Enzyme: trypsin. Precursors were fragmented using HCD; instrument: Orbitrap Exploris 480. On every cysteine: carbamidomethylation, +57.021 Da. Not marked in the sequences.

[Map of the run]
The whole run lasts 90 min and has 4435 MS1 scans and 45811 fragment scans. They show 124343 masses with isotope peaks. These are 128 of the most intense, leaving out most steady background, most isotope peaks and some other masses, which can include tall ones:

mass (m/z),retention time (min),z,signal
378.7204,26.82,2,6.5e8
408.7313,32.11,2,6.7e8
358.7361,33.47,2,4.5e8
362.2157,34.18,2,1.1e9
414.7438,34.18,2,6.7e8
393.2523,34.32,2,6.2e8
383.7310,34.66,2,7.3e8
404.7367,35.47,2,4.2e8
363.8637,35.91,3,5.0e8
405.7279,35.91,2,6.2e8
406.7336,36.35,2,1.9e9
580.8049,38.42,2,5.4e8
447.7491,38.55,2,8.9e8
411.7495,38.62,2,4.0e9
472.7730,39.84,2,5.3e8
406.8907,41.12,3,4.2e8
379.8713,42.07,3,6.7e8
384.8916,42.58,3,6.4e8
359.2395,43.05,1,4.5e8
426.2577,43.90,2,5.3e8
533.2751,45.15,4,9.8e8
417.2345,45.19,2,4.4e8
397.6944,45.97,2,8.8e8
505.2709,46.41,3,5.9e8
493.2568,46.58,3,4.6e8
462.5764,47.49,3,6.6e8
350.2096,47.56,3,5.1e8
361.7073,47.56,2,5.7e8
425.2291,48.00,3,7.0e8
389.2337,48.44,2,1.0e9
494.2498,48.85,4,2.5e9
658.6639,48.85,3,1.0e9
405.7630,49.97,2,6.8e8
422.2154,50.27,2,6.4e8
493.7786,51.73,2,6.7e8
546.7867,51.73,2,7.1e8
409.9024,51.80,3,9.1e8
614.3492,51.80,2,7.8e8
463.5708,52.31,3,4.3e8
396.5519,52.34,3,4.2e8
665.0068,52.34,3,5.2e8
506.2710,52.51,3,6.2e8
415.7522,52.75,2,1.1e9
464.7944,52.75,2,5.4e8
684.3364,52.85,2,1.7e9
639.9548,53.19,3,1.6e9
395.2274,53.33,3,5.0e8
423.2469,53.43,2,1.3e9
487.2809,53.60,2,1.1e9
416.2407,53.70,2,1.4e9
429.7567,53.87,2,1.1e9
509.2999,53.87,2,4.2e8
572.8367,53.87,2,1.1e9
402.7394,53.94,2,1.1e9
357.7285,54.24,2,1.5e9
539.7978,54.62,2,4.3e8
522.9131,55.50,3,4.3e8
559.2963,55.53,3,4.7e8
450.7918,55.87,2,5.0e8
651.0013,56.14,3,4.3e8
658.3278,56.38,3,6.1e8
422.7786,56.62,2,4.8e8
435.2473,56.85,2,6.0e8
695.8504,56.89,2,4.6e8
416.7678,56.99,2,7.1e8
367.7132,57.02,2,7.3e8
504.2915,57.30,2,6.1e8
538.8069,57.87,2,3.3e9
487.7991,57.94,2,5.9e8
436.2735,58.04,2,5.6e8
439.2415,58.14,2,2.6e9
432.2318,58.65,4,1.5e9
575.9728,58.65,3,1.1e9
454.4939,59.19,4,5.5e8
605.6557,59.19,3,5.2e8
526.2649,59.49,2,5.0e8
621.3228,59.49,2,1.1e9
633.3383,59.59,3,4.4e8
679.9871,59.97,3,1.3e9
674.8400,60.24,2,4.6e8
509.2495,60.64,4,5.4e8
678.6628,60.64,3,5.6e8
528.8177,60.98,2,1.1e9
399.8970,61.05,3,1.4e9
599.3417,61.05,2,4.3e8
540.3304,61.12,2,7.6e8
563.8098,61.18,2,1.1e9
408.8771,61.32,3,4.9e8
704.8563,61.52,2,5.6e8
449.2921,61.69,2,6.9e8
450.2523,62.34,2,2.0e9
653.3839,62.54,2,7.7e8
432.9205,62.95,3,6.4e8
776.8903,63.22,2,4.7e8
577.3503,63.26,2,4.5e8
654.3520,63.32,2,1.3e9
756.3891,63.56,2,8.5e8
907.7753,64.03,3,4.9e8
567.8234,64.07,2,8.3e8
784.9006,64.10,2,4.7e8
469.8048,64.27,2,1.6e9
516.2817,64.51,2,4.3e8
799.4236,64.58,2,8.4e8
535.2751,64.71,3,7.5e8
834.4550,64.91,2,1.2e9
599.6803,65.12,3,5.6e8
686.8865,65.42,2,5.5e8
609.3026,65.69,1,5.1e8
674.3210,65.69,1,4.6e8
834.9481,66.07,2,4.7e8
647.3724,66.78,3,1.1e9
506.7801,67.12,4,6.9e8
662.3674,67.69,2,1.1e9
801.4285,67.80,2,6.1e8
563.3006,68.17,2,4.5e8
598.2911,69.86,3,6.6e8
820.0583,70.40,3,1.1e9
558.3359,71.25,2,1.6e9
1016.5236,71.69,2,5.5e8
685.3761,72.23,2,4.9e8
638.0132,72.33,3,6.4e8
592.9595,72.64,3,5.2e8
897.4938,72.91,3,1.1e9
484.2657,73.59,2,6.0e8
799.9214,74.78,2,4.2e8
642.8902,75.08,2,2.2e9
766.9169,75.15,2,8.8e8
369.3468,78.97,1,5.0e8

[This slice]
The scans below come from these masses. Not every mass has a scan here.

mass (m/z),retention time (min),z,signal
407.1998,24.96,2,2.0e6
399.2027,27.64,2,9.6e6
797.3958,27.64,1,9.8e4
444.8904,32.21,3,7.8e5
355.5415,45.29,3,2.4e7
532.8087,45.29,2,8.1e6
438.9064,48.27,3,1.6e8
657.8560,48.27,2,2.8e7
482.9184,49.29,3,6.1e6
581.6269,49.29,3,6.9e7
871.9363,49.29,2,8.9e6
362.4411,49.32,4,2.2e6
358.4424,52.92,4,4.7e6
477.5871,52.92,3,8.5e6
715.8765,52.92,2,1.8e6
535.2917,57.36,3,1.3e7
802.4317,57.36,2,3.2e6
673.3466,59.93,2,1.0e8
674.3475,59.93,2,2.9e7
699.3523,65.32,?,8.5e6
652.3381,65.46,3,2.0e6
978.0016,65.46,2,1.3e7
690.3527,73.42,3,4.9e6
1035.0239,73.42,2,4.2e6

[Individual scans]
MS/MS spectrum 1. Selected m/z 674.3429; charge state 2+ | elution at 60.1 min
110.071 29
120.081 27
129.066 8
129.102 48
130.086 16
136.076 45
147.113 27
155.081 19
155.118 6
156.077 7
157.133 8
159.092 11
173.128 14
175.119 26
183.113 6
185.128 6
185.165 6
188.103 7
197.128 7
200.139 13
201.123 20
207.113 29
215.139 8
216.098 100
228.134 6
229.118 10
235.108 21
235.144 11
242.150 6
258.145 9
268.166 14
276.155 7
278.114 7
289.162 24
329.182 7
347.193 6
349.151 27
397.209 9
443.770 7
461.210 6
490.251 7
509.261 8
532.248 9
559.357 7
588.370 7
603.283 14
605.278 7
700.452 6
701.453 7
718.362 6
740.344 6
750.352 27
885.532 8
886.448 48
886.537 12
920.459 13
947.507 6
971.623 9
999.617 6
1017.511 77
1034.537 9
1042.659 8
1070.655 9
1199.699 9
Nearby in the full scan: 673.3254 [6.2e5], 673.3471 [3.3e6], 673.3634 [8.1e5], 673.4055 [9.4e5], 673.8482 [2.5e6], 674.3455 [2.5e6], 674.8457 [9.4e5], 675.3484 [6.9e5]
Possible identities:
  TNIPGIFAAGDNR selected as M+2 (prob. 0.90)
Annotated peaks: 175.119 is y1 | 289.162 is y2 | 461.210 is y4 | 532.248 is y5 | 603.283 is y6 | 750.352 is y7 | 920.459 is y9 | 1017.511 is y10 | 509.261 is y10 2+ | 216.098 is b2 | 329.182 is b3 | 188.103 is a2 | 268.166 is internal-IPG | 120.081 is imm(F)

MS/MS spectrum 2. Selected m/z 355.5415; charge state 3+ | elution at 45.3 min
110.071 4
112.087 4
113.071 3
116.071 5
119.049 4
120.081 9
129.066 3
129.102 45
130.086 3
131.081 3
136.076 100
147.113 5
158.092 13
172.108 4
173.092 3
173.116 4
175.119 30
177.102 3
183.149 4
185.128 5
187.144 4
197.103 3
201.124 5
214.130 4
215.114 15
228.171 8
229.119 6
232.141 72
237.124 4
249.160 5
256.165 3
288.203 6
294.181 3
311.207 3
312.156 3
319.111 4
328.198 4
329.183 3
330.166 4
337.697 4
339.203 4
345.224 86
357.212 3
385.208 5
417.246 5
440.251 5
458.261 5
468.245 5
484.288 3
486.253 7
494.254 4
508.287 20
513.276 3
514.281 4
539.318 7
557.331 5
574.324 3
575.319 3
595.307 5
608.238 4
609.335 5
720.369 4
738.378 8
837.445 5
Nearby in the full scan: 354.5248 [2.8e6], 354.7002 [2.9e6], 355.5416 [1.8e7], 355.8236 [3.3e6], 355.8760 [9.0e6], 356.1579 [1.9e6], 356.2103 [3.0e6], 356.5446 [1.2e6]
Possible identities:
  VKVETYIGR (prob. 0.99)
Annotated peaks: 175.119 is y1 | 232.141 is y2 | 345.224 is y3 | 173.116 is y3 2+ | 508.287 is y4 | 609.335 is y5 | 738.378 is y6 | 837.445 is y7 | 228.171 is b2 | 557.331 is b5 | 417.246 is b7 2+ | 158.092 is y1-NH3 | 214.130 is y2-H2O | 215.114 is y2-NH3 | 328.198 is y3-NH3 | 720.369 is y6-H2O | 539.318 is b5-H2O | 201.124 is internal-VE-CO | 229.119 is internal-VE | 312.156 is internal-VET-H2O | 330.166 is internal-VET | 339.203 is internal-KVE-H2O | 357.212 is internal-KVE | 458.261 is internal-KVET | 112.087 is imm(R-NH3) | 136.076 is imm(Y)

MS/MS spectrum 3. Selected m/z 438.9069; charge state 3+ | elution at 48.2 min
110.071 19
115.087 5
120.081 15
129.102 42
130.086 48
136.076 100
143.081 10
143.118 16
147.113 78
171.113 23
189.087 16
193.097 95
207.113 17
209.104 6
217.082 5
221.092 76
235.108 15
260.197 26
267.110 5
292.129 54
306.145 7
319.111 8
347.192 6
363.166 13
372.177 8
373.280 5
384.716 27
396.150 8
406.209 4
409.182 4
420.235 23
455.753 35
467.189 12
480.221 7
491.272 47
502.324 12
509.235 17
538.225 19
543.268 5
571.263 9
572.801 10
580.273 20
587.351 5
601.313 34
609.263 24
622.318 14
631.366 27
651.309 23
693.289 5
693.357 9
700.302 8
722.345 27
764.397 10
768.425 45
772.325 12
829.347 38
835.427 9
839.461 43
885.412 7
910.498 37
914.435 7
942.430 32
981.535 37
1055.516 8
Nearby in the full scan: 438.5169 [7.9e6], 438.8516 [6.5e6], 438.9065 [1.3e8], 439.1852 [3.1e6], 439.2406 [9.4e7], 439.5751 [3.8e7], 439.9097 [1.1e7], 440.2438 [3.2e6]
Possible identities:
  IGYAAAHEEIIK (prob. 0.99)
Annotated peaks: 147.113 is y1 | 260.197 is y2 | 373.280 is y3 | 502.324 is y4 | 631.366 is y5 | 768.425 is y6 | 384.716 is y6 2+ | 839.461 is y7 | 420.235 is y7 2+ | 910.498 is y8 | 455.753 is y8 2+ | 981.535 is y9 | 491.272 is y9 2+ | 572.801 is y10 2+ | 601.313 is y11 2+ | 171.113 is b2 | 942.430 is b9 | 1055.516 is b10 | 129.102 is y1-H2O | 130.086 is y1-NH3 | 143.118 is a2 | 914.435 is a9 | 115.087 is internal-AA-CO | 143.081 is internal-AA | 193.097 is internal-GY-CO | 207.113 is internal-YA-CO | 209.104 is internal-AH | 221.092 is internal-GY | 235.108 is internal-YA | 267.110 is internal-HE | 292.129 is internal-GYA | 306.145 is internal-YAA | 363.166 is internal-GYAA | 372.177 is internal-EEI | 396.150 is internal-HEE | 409.182 is internal-AAHE | 467.189 is internal-AHEE | 509.235 is internal-HEEI | 110.071 is imm(H) | 136.076 is imm(Y)

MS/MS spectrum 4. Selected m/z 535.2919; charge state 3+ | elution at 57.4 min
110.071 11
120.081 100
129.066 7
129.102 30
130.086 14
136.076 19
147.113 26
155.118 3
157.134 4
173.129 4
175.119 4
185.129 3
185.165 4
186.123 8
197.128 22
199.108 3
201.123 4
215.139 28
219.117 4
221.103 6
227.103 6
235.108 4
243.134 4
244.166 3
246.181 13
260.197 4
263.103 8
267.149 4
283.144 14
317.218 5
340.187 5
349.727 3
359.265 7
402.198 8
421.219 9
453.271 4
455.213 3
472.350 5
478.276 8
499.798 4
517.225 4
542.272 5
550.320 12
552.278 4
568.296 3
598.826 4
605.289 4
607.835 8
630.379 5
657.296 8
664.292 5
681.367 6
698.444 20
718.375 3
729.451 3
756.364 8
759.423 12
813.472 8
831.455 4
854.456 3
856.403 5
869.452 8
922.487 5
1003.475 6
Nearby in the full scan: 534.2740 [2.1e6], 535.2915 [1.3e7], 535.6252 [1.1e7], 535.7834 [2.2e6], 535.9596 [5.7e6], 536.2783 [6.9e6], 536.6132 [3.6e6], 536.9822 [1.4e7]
Possible identities:
  EIFDTGKDPEIIVK (prob. 0.99)
Annotated peaks: 147.113 is y1 | 246.181 is y2 | 359.265 is y3 | 472.350 is y4 | 698.444 is y6 | 349.727 is y6 2+ | 813.472 is y7 | 499.798 is y9 2+ | 550.320 is y10 2+ | 607.835 is y11 2+ | 681.367 is y12 2+ | 243.134 is b2 | 1003.475 is b9 | 129.102 is y1-H2O | 130.086 is y1-NH3 | 598.826 is y11-H2O 2+ | 215.139 is a2 | 186.123 is internal-GK | 199.108 is internal-PE-CO | 227.103 is internal-PE | 235.108 is internal-FD-CO | 263.103 is internal-FD | 340.187 is internal-PEI | 402.198 is internal-DTGK | 453.271 is internal-PEII | 455.213 is internal-DPEI | 120.081 is imm(F)
Likely also present: FYEEALGLK (2+), giving 260.197 is y2 | 317.218 is y3 | 630.379 is y6 | 759.423 is y7 | 922.487 is y8

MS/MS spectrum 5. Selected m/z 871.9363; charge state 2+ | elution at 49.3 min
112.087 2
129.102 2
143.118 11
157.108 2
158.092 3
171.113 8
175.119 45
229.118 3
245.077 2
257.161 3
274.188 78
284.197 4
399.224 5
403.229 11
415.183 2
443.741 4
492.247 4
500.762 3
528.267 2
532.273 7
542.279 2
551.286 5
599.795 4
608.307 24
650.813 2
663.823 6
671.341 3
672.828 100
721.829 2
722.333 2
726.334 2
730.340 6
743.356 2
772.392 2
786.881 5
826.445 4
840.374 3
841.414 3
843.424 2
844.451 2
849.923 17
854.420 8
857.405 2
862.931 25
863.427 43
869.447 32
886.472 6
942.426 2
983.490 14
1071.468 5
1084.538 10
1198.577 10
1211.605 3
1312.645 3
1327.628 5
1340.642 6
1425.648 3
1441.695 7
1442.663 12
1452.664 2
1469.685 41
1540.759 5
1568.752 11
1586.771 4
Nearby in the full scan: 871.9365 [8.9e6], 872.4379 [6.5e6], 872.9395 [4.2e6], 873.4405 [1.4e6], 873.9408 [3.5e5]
Possible identities:
  GLLDENTNPTREEVR (prob. 0.99)
Annotated peaks: 175.119 is y1 | 274.188 is y2 | 403.229 is y3 | 532.273 is y4 | 886.472 is y7 | 443.741 is y7 2+ | 500.762 is y8 2+ | 551.286 is y9 2+ | 608.307 is y10 2+ | 672.828 is y11 2+ | 730.340 is y12 2+ | 786.881 is y13 2+ | 843.424 is y14 2+ | 171.113 is b2 | 284.197 is b3 | 399.224 is b4 | 528.267 is b5 | 743.356 is b7 | 857.405 is b8 | 1211.605 is b11 | 1340.642 is b12 | 1469.685 is b13 | 1568.752 is b14 | 157.108 is y1-H2O | 158.092 is y1-NH3 | 257.161 is y2-NH3 | 671.341 is y5-NH3 | 772.392 is y6-NH3 | 869.447 is y7-NH3 | 983.490 is y8-NH3 | 492.247 is y8-NH3 2+ | 1084.538 is y9-NH3 | 542.279 is y9-H2O 2+ | 1198.577 is y10-NH3 | 599.795 is y10-NH3 2+ | 1327.628 is y11-NH3 | 663.823 is y11-H2O 2+ | 721.829 is y12-NH3 2+ | 726.334 is b7-NH3 | 840.374 is b8-NH3 | 1452.664 is b13-NH3 | 143.118 is a2 | 1312.645 is a12 | 1441.695 is a13 | 1540.759 is a14 | 862.931 is prec-H2O 2+ | 863.427 is prec-NH3 2+ | 229.118 is internal-LD | 245.077 is internal-DE | 112.087 is imm(R-NH3) | 722.333 is y12-NH3 2+ isotope

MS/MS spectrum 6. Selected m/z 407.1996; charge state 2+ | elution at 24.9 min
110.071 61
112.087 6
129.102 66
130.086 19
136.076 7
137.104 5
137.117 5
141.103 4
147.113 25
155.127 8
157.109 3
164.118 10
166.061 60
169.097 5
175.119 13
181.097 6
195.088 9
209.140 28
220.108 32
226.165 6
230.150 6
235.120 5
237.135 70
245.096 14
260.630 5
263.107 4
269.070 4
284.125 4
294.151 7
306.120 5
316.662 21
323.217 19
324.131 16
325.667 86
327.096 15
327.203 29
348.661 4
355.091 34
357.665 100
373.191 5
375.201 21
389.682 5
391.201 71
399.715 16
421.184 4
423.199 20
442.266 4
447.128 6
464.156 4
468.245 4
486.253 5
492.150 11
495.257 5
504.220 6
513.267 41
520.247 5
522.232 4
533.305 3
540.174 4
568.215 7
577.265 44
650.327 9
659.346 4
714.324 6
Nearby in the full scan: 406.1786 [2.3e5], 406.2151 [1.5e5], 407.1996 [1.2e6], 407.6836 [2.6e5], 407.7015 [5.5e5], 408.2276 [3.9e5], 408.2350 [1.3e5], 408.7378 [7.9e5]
Possible identities:
  VHGEPM(ox)K (prob. 0.99)
Annotated peaks: 147.113 is y1 | 391.201 is y3 | 577.265 is y5 | 714.324 is y6 | 357.665 is y6 2+ | 237.135 is b2 | 423.199 is b4 | 520.247 is b5 | 260.630 is b5 2+ | 129.102 is y1-H2O | 130.086 is y1-NH3 | 230.150 is y2-CH4SO | 327.203 is y3-CH4SO | 373.191 is y3-H2O | 513.267 is y5-CH4SO | 650.327 is y6-CH4SO | 325.667 is y6-CH4SO 2+ | 348.661 is y6-H2O 2+ | 209.140 is a2 | 375.201 is prec-CH4SO 2+ | 195.088 is internal-HG | 245.096 is internal-PM(ox) | 284.125 is internal-GEP | 306.120 is internal-HGE-H2O | 324.131 is internal-HGE | 421.184 is internal-HGEP | 110.071 is imm(H)

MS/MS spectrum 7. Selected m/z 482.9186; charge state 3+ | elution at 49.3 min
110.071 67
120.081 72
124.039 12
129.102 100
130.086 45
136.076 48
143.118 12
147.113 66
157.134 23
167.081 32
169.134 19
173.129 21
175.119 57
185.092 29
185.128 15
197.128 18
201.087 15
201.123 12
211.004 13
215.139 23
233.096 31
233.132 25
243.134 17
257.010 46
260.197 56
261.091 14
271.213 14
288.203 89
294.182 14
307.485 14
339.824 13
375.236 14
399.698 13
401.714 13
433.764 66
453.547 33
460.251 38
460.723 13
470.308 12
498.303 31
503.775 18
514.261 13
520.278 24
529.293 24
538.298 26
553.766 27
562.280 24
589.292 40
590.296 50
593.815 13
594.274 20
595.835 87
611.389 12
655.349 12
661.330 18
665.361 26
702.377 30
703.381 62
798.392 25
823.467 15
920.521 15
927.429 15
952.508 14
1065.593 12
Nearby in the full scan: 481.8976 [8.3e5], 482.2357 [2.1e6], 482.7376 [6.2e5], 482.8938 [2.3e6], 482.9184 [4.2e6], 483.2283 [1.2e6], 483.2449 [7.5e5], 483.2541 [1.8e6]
Possible identities:
  M(ox)LEHFIREDLK (prob. 0.99)
Annotated peaks: 147.113 is y1 | 260.197 is y2 | 920.521 is y7 | 529.293 is y8 2+ | 593.815 is y9 2+ | 594.274 is b9 2+ | 129.102 is y1-H2O | 130.086 is y1-NH3 | 197.128 is b2-CH4SO | 233.132 is a2 | 514.261 is internal-IRED | 110.071 is imm(H) | 120.081 is imm(F)

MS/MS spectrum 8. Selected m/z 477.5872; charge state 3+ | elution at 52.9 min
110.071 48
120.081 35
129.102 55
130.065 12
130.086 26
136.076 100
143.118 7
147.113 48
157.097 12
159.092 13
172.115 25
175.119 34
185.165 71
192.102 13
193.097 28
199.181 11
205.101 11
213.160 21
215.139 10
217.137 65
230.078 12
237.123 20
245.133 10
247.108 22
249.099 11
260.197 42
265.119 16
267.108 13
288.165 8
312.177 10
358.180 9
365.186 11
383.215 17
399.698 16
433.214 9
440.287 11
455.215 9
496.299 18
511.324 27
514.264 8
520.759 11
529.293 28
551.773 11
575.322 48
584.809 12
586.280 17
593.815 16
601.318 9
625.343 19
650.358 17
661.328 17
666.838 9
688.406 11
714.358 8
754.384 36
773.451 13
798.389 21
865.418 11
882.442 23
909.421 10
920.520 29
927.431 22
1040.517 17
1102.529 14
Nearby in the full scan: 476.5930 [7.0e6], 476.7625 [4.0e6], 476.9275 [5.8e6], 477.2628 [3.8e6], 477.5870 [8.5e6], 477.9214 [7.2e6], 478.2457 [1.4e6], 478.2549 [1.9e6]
Relative to scan 7, this peptide measures about 15.99 Da lighter. Recurring here: scan 7's y1, y2, y7, y8 2+ and y9 2+. Moved by the same mass, divided by the ion's charge: that scan's b9 2+ to 586.280.
Possible identities:
  MLEHFIREDLK (prob. 0.99)
Annotated peaks: 147.113 is y1 | 260.197 is y2 | 773.451 is y6 | 920.520 is y7 | 529.293 is y8 2+ | 593.815 is y9 2+ | 650.358 is y10 2+ | 245.133 is b2 | 586.280 is b9 2+ | 129.102 is y1-H2O | 130.086 is y1-NH3 | 584.809 is y9-H2O 2+ | 217.137 is a2 | 514.264 is internal-IRED | 110.071 is imm(H) | 120.081 is imm(F)
Likely also present: VILGYQEELAHR (3+), giving 175.119 is y1 | 213.160 is b2 | 312.177 is y2 | 383.215 is y3 | 496.299 is y4 | 625.343 is y5 | 754.384 is y6 | 882.442 is y7 | 1102.529 is y9

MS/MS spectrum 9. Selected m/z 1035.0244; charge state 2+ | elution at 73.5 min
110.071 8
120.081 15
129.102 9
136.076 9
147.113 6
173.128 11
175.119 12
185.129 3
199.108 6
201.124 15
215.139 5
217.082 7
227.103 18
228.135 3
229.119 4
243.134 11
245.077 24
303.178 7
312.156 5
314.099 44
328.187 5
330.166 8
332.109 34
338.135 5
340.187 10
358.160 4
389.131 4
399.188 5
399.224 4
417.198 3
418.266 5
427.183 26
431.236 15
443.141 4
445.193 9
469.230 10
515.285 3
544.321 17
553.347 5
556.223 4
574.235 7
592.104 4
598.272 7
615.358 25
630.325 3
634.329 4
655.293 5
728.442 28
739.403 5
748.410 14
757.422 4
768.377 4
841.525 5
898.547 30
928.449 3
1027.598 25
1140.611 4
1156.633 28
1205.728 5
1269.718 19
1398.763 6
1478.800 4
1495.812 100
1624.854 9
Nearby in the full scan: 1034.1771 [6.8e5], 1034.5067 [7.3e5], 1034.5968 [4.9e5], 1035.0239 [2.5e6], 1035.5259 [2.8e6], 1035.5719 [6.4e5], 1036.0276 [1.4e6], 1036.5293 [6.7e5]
Possible identities:
  DESLEPELEEGILALQQR (prob. 0.99)
Annotated peaks: 175.119 is y1 | 303.178 is y2 | 431.236 is y3 | 544.321 is y4 | 615.358 is y5 | 728.442 is y6 | 841.525 is y7 | 898.547 is y8 | 1027.598 is y9 | 1156.633 is y10 | 1269.718 is y11 | 1398.763 is y12 | 1495.812 is y13 | 748.410 is y13 2+ | 1624.854 is y14 | 245.077 is b2 | 332.109 is b3 | 445.193 is b4 | 574.235 is b5 | 739.403 is y13-H2O 2+ | 314.099 is b3-H2O | 427.183 is b4-H2O | 556.223 is b5-H2O | 217.082 is a2 | 417.198 is a4 | 173.128 is internal-SL-CO | 185.129 is internal-LA | 199.108 is internal-EP-CO | 201.124 is internal-SL | 215.139 is internal-LE-CO | 227.103 is internal-EP | 243.134 is internal-LE | 312.156 is internal-ESL-H2O | 330.166 is internal-ESL | 340.187 is internal-LEP | 469.230 is internal-LEPE | 598.272 is internal-PELEE | 655.293 is internal-PELEEG

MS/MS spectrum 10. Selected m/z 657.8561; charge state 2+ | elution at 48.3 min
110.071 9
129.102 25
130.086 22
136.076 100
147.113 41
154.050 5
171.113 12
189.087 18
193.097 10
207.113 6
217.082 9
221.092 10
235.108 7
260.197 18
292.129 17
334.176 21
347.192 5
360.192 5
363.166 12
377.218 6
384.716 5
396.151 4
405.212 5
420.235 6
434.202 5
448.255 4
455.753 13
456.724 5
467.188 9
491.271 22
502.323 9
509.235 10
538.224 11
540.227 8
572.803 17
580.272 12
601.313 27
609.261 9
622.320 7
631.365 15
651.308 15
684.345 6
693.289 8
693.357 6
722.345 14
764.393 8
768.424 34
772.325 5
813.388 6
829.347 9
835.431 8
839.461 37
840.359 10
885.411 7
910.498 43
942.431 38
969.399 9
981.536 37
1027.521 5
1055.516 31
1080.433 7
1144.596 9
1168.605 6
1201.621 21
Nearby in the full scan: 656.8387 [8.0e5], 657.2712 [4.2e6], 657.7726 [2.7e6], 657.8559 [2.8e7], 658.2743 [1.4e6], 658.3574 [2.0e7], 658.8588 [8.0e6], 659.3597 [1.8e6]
The same neutral mass as scan 3, in a different charge state and at about the same time. Shared peaks include that scan's y7, y7 2+, y8, y8 2+, y9, y9 2+, y10 2+ and y11 2+.
Possible identities:
  IGYAAAHEEIIK (prob. 0.99)
Annotated peaks: 147.113 is y1 | 260.197 is y2 | 502.323 is y4 | 631.365 is y5 | 768.424 is y6 | 384.716 is y6 2+ | 839.461 is y7 | 420.235 is y7 2+ | 910.498 is y8 | 455.753 is y8 2+ | 981.536 is y9 | 491.271 is y9 2+ | 1144.596 is y10 | 572.803 is y10 2+ | 1201.621 is y11 | 601.313 is y11 2+ | 171.113 is b2 | 334.176 is b3 | 405.212 is b4 | 684.345 is b7 | 813.388 is b8 | 942.431 is b9 | 1055.516 is b10 | 1168.605 is b11 | 129.102 is y1-H2O | 130.086 is y1-NH3 | 377.218 is a4 | 1027.521 is a10 | 193.097 is internal-GY-CO | 207.113 is internal-YA-CO | 221.092 is internal-GY | 235.108 is internal-YA | 292.129 is internal-GYA | 363.166 is internal-GYAA | 396.151 is internal-HEE | 467.188 is internal-AHEE | 509.235 is internal-HEEI | 110.071 is imm(H) | 136.076 is imm(Y)

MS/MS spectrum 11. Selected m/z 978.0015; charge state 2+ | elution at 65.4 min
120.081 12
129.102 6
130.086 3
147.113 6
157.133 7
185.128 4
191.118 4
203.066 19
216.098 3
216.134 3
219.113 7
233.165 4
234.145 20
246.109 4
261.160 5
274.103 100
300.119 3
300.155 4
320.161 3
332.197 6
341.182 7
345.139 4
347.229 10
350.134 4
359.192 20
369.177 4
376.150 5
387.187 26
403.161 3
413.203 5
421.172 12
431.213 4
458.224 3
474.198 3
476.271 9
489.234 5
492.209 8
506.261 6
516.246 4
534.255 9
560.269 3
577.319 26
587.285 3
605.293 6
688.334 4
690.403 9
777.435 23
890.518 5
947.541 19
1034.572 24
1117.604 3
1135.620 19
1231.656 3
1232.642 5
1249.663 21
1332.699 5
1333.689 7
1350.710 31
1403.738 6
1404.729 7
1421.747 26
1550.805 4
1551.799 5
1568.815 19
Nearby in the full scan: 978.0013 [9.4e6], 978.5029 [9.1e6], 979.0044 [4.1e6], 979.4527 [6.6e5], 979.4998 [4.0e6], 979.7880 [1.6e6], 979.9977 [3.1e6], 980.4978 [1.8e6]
Possible identities:
  SDAIFATNTSGLSITEISK (prob. 0.99)
Annotated peaks: 147.113 is y1 | 234.145 is y2 | 347.229 is y3 | 476.271 is y4 | 577.319 is y5 | 690.403 is y6 | 777.435 is y7 | 890.518 is y8 | 947.541 is y9 | 1034.572 is y10 | 1135.620 is y11 | 1249.663 is y12 | 1350.710 is y13 | 1421.747 is y14 | 1568.815 is y15 | 203.066 is b2 | 274.103 is b3 | 387.187 is b4 | 534.255 is b5 | 605.293 is b6 | 129.102 is y1-H2O | 130.086 is y1-NH3 | 216.134 is y2-H2O | 1117.604 is y11-H2O | 1231.656 is y12-H2O | 1232.642 is y12-NH3 | 1332.699 is y13-H2O | 1333.689 is y13-NH3 | 1403.738 is y14-H2O | 1404.729 is y14-NH3 | 1550.805 is y15-H2O | 1551.799 is y15-NH3 | 369.177 is b4-H2O | 516.246 is b5-H2O | 587.285 is b6-H2O | 688.334 is b7-H2O | 246.109 is a3 | 359.192 is a4 | 506.261 is a5 | 157.133 is internal-AI-CO | 185.128 is internal-AI | 191.118 is internal-FA-CO | 216.098 is internal-TN | 219.113 is internal-FA | 233.165 is internal-IF-CO | 261.160 is internal-IF | 300.155 is internal-DAI | 320.161 is internal-FAT | 332.197 is internal-AIF | 431.213 is internal-SITE | 120.081 is imm(F)

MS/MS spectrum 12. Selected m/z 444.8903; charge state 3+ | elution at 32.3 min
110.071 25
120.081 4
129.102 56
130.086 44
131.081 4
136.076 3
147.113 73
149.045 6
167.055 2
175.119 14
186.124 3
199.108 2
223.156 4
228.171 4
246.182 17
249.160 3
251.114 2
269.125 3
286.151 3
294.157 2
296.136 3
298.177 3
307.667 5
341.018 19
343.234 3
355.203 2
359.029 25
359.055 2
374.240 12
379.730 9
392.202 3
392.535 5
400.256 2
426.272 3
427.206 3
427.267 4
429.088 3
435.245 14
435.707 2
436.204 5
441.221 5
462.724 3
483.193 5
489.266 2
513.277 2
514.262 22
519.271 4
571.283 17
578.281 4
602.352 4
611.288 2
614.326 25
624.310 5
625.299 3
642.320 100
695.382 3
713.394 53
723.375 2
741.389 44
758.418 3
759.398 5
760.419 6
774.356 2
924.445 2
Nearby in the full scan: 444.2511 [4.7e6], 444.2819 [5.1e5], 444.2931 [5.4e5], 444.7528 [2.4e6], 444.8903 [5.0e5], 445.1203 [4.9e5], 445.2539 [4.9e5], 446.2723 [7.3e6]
Possible identities:
  SAHIAFQHHER (prob. 0.75)
  anything else (prob. 0.25)
Annotated peaks: 175.119 is y1 | 441.221 is y3 | 578.281 is y4 | 427.206 is y6 2+ | 924.445 is y7 | 462.724 is y7 2+ | 519.271 is y8 2+ | 392.202 is y9 3+ | 296.136 is b3 | 286.151 is y2-H2O | 131.081 is a2 | 110.071 is imm(H) | 120.081 is imm(F)

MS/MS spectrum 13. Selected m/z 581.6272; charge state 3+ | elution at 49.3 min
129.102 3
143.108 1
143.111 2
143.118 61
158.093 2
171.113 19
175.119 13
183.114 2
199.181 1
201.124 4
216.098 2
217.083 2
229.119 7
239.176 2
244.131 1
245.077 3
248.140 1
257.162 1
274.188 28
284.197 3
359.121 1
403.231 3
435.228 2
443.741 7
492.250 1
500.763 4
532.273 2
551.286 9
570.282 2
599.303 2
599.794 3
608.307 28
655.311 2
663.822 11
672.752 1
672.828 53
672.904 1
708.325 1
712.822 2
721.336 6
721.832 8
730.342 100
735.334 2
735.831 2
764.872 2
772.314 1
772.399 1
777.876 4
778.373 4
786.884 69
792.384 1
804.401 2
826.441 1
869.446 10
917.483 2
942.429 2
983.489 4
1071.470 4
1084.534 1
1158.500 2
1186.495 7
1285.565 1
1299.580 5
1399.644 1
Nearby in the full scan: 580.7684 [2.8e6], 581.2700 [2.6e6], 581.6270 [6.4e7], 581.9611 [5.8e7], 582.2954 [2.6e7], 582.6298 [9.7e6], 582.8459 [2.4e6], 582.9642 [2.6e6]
Same neutral mass as scan 5, in a different charge state and at about the same time. The peaks in common include that scan's y4, y7 2+, y8 2+, y9 2+, y10 2+, y11 2+, y12 2+ and y13 2+.
Possible identities:
  GLLDENTNPTREEVR (prob. 0.99)
Annotated peaks: 175.119 is y1 | 274.188 is y2 | 403.231 is y3 | 532.273 is y4 | 443.741 is y7 2+ | 500.763 is y8 2+ | 551.286 is y9 2+ | 608.307 is y10 2+ | 672.828 is y11 2+ | 730.342 is y12 2+ | 786.884 is y13 2+ | 171.113 is b2 | 284.197 is b3 | 158.093 is y1-NH3 | 257.162 is y2-NH3 | 772.399 is y6-NH3 | 869.446 is y7-NH3 | 435.228 is y7-NH3 2+ | 983.489 is y8-NH3 | 492.250 is y8-NH3 2+ | 1084.534 is y9-NH3 | 599.303 is y10-H2O 2+ | 599.794 is y10-NH3 2+ | 663.822 is y11-H2O 2+ | 721.336 is y12-H2O 2+ | 721.832 is y12-NH3 2+ | 777.876 is y13-H2O 2+ | 778.373 is y13-NH3 2+ | 143.118 is a2 | 201.124 is internal-LD-CO | 216.098 is internal-NT | 217.083 is internal-DE-CO | 229.119 is internal-LD | 245.077 is internal-DE | 359.121 is internal-DEN

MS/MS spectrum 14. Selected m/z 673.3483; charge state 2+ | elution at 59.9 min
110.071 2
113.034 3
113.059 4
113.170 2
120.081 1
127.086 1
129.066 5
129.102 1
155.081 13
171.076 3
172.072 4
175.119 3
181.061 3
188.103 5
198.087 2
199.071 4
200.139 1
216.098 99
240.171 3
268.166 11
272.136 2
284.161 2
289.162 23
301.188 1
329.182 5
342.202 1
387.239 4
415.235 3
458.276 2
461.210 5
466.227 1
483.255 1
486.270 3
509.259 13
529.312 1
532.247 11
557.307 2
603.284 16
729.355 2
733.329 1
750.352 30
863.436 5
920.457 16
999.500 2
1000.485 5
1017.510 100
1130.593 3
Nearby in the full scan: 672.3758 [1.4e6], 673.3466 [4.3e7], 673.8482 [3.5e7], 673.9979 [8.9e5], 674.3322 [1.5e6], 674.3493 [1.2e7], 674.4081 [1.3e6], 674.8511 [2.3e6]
Possible identities:
  TNIPGIFAAGDNR (prob. 0.99)
Annotated peaks: 175.119 is y1 | 289.162 is y2 | 461.210 is y4 | 532.247 is y5 | 603.284 is y6 | 750.352 is y7 | 863.436 is y8 | 920.457 is y9 | 1017.510 is y10 | 509.259 is y10 2+ | 1130.593 is y11 | 216.098 is b2 | 329.182 is b3 | 483.255 is b5 | 272.136 is y2-NH3 | 733.329 is y7-NH3 | 999.500 is y10-H2O | 1000.485 is y10-NH3 | 198.087 is b2-H2O | 199.071 is b2-NH3 | 466.227 is b5-NH3 | 188.103 is a2 | 301.188 is a3 | 127.086 is internal-PG-CO | 129.066 is internal-AG | 155.081 is internal-PG | 268.166 is internal-IPG | 415.235 is internal-PGIF | 486.270 is internal-PGIFA | 557.307 is internal-PGIFAA | 120.081 is imm(F)

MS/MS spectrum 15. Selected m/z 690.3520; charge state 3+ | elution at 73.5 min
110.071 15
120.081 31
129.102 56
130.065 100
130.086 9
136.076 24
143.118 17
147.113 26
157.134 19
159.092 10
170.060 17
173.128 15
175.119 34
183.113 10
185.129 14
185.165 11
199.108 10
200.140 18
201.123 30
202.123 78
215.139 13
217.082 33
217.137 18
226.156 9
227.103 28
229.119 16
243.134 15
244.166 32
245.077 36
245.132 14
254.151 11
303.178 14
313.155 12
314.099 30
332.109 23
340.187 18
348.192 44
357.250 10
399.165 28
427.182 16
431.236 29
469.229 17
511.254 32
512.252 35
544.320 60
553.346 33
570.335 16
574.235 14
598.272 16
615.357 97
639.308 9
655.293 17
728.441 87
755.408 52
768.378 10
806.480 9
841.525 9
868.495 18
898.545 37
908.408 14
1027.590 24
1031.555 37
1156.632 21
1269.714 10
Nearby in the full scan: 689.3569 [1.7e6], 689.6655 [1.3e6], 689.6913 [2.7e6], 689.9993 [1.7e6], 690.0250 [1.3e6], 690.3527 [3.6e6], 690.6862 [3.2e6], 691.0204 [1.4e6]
Same neutral mass as scan 9, in a different charge state and at about the same time. Recurring here: scan 9's y4, y5, y6, y7, y8, y9, y10 and y11.
Possible identities:
  DESLEPELEEGILALQQR (prob. 0.99)
Annotated peaks: 175.119 is y1 | 303.178 is y2 | 431.236 is y3 | 544.320 is y4 | 615.357 is y5 | 728.441 is y6 | 841.525 is y7 | 898.545 is y8 | 1027.590 is y9 | 1156.632 is y10 | 1269.714 is y11 | 245.077 is b2 | 332.109 is b3 | 574.235 is b5 | 314.099 is b3-H2O | 427.182 is b4-H2O | 217.082 is a2 | 340.187 is internal-LEP | 469.229 is internal-LEPE | 598.272 is internal-PELEE | 655.293 is internal-PELEEG

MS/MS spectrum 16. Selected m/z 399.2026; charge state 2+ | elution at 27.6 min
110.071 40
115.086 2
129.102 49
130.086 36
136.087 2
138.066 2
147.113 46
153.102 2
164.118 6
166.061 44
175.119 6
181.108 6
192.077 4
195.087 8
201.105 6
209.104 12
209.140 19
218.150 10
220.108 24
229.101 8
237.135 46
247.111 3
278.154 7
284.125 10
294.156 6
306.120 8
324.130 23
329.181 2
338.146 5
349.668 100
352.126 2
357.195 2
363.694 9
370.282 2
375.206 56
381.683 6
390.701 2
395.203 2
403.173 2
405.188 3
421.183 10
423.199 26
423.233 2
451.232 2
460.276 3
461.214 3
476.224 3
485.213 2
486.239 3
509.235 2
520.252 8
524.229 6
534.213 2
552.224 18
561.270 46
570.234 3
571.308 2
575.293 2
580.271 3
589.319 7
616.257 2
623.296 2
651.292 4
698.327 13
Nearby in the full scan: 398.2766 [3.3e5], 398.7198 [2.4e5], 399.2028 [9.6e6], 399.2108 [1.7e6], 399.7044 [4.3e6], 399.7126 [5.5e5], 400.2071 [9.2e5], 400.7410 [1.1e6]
Against scan 6, this peptide measures about 15.99 Da lighter. Shared peaks include scan 6's b2, b4, b5 and y1. Shifted by that mass, divided by the ion's charge: that scan's y3 to 375.206, y5 to 561.270, y6 to 698.327, y6 2+ to 349.668.
Possible identities:
  VHGEPMK (prob. 0.99)
Annotated peaks: 147.113 is y1 | 278.154 is y2 | 375.206 is y3 | 561.270 is y5 | 698.327 is y6 | 349.668 is y6 2+ | 237.135 is b2 | 294.156 is b3 | 423.199 is b4 | 520.252 is b5 | 651.292 is b6 | 129.102 is y1-H2O | 130.086 is y1-NH3 | 357.195 is y3-H2O | 486.239 is y4-H2O | 405.188 is b4-H2O | 209.140 is a2 | 395.203 is a4 | 623.296 is a6 | 195.087 is internal-HG | 201.105 is internal-PM-CO | 229.101 is internal-PM | 284.125 is internal-GEP | 306.120 is internal-HGE-H2O | 324.130 is internal-HGE | 421.183 is internal-HGEP | 110.071 is imm(H)

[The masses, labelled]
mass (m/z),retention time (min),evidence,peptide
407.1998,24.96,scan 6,VHGEPM(ox)K
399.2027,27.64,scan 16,VHGEPMK
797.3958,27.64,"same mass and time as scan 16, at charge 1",VHGEPMK
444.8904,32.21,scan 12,SAHIAFQHHER (uncertain)
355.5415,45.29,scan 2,VKVETYIGR
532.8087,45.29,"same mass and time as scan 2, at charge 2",VKVETYIGR
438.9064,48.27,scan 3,IGYAAAHEEIIK
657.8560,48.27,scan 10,IGYAAAHEEIIK
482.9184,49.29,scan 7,M(ox)LEHFIREDLK
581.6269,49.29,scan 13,GLLDENTNPTREEVR
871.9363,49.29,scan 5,GLLDENTNPTREEVR
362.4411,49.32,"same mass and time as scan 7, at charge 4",M(ox)LEHFIREDLK
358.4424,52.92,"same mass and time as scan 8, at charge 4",MLEHFIREDLK
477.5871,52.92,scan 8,MLEHFIREDLK
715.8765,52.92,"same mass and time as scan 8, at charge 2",MLEHFIREDLK
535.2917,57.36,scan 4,EIFDTGKDPEIIVK
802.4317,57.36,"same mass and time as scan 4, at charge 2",EIFDTGKDPEIIVK
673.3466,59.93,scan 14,TNIPGIFAAGDNR
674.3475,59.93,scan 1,TNIPGIFAAGDNR selected as M+2
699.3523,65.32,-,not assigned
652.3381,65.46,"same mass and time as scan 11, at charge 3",SDAIFATNTSGLSITEISK
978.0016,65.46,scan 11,SDAIFATNTSGLSITEISK
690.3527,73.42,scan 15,DESLEPELEEGILALQQR
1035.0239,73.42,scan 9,DESLEPELEEGILALQQR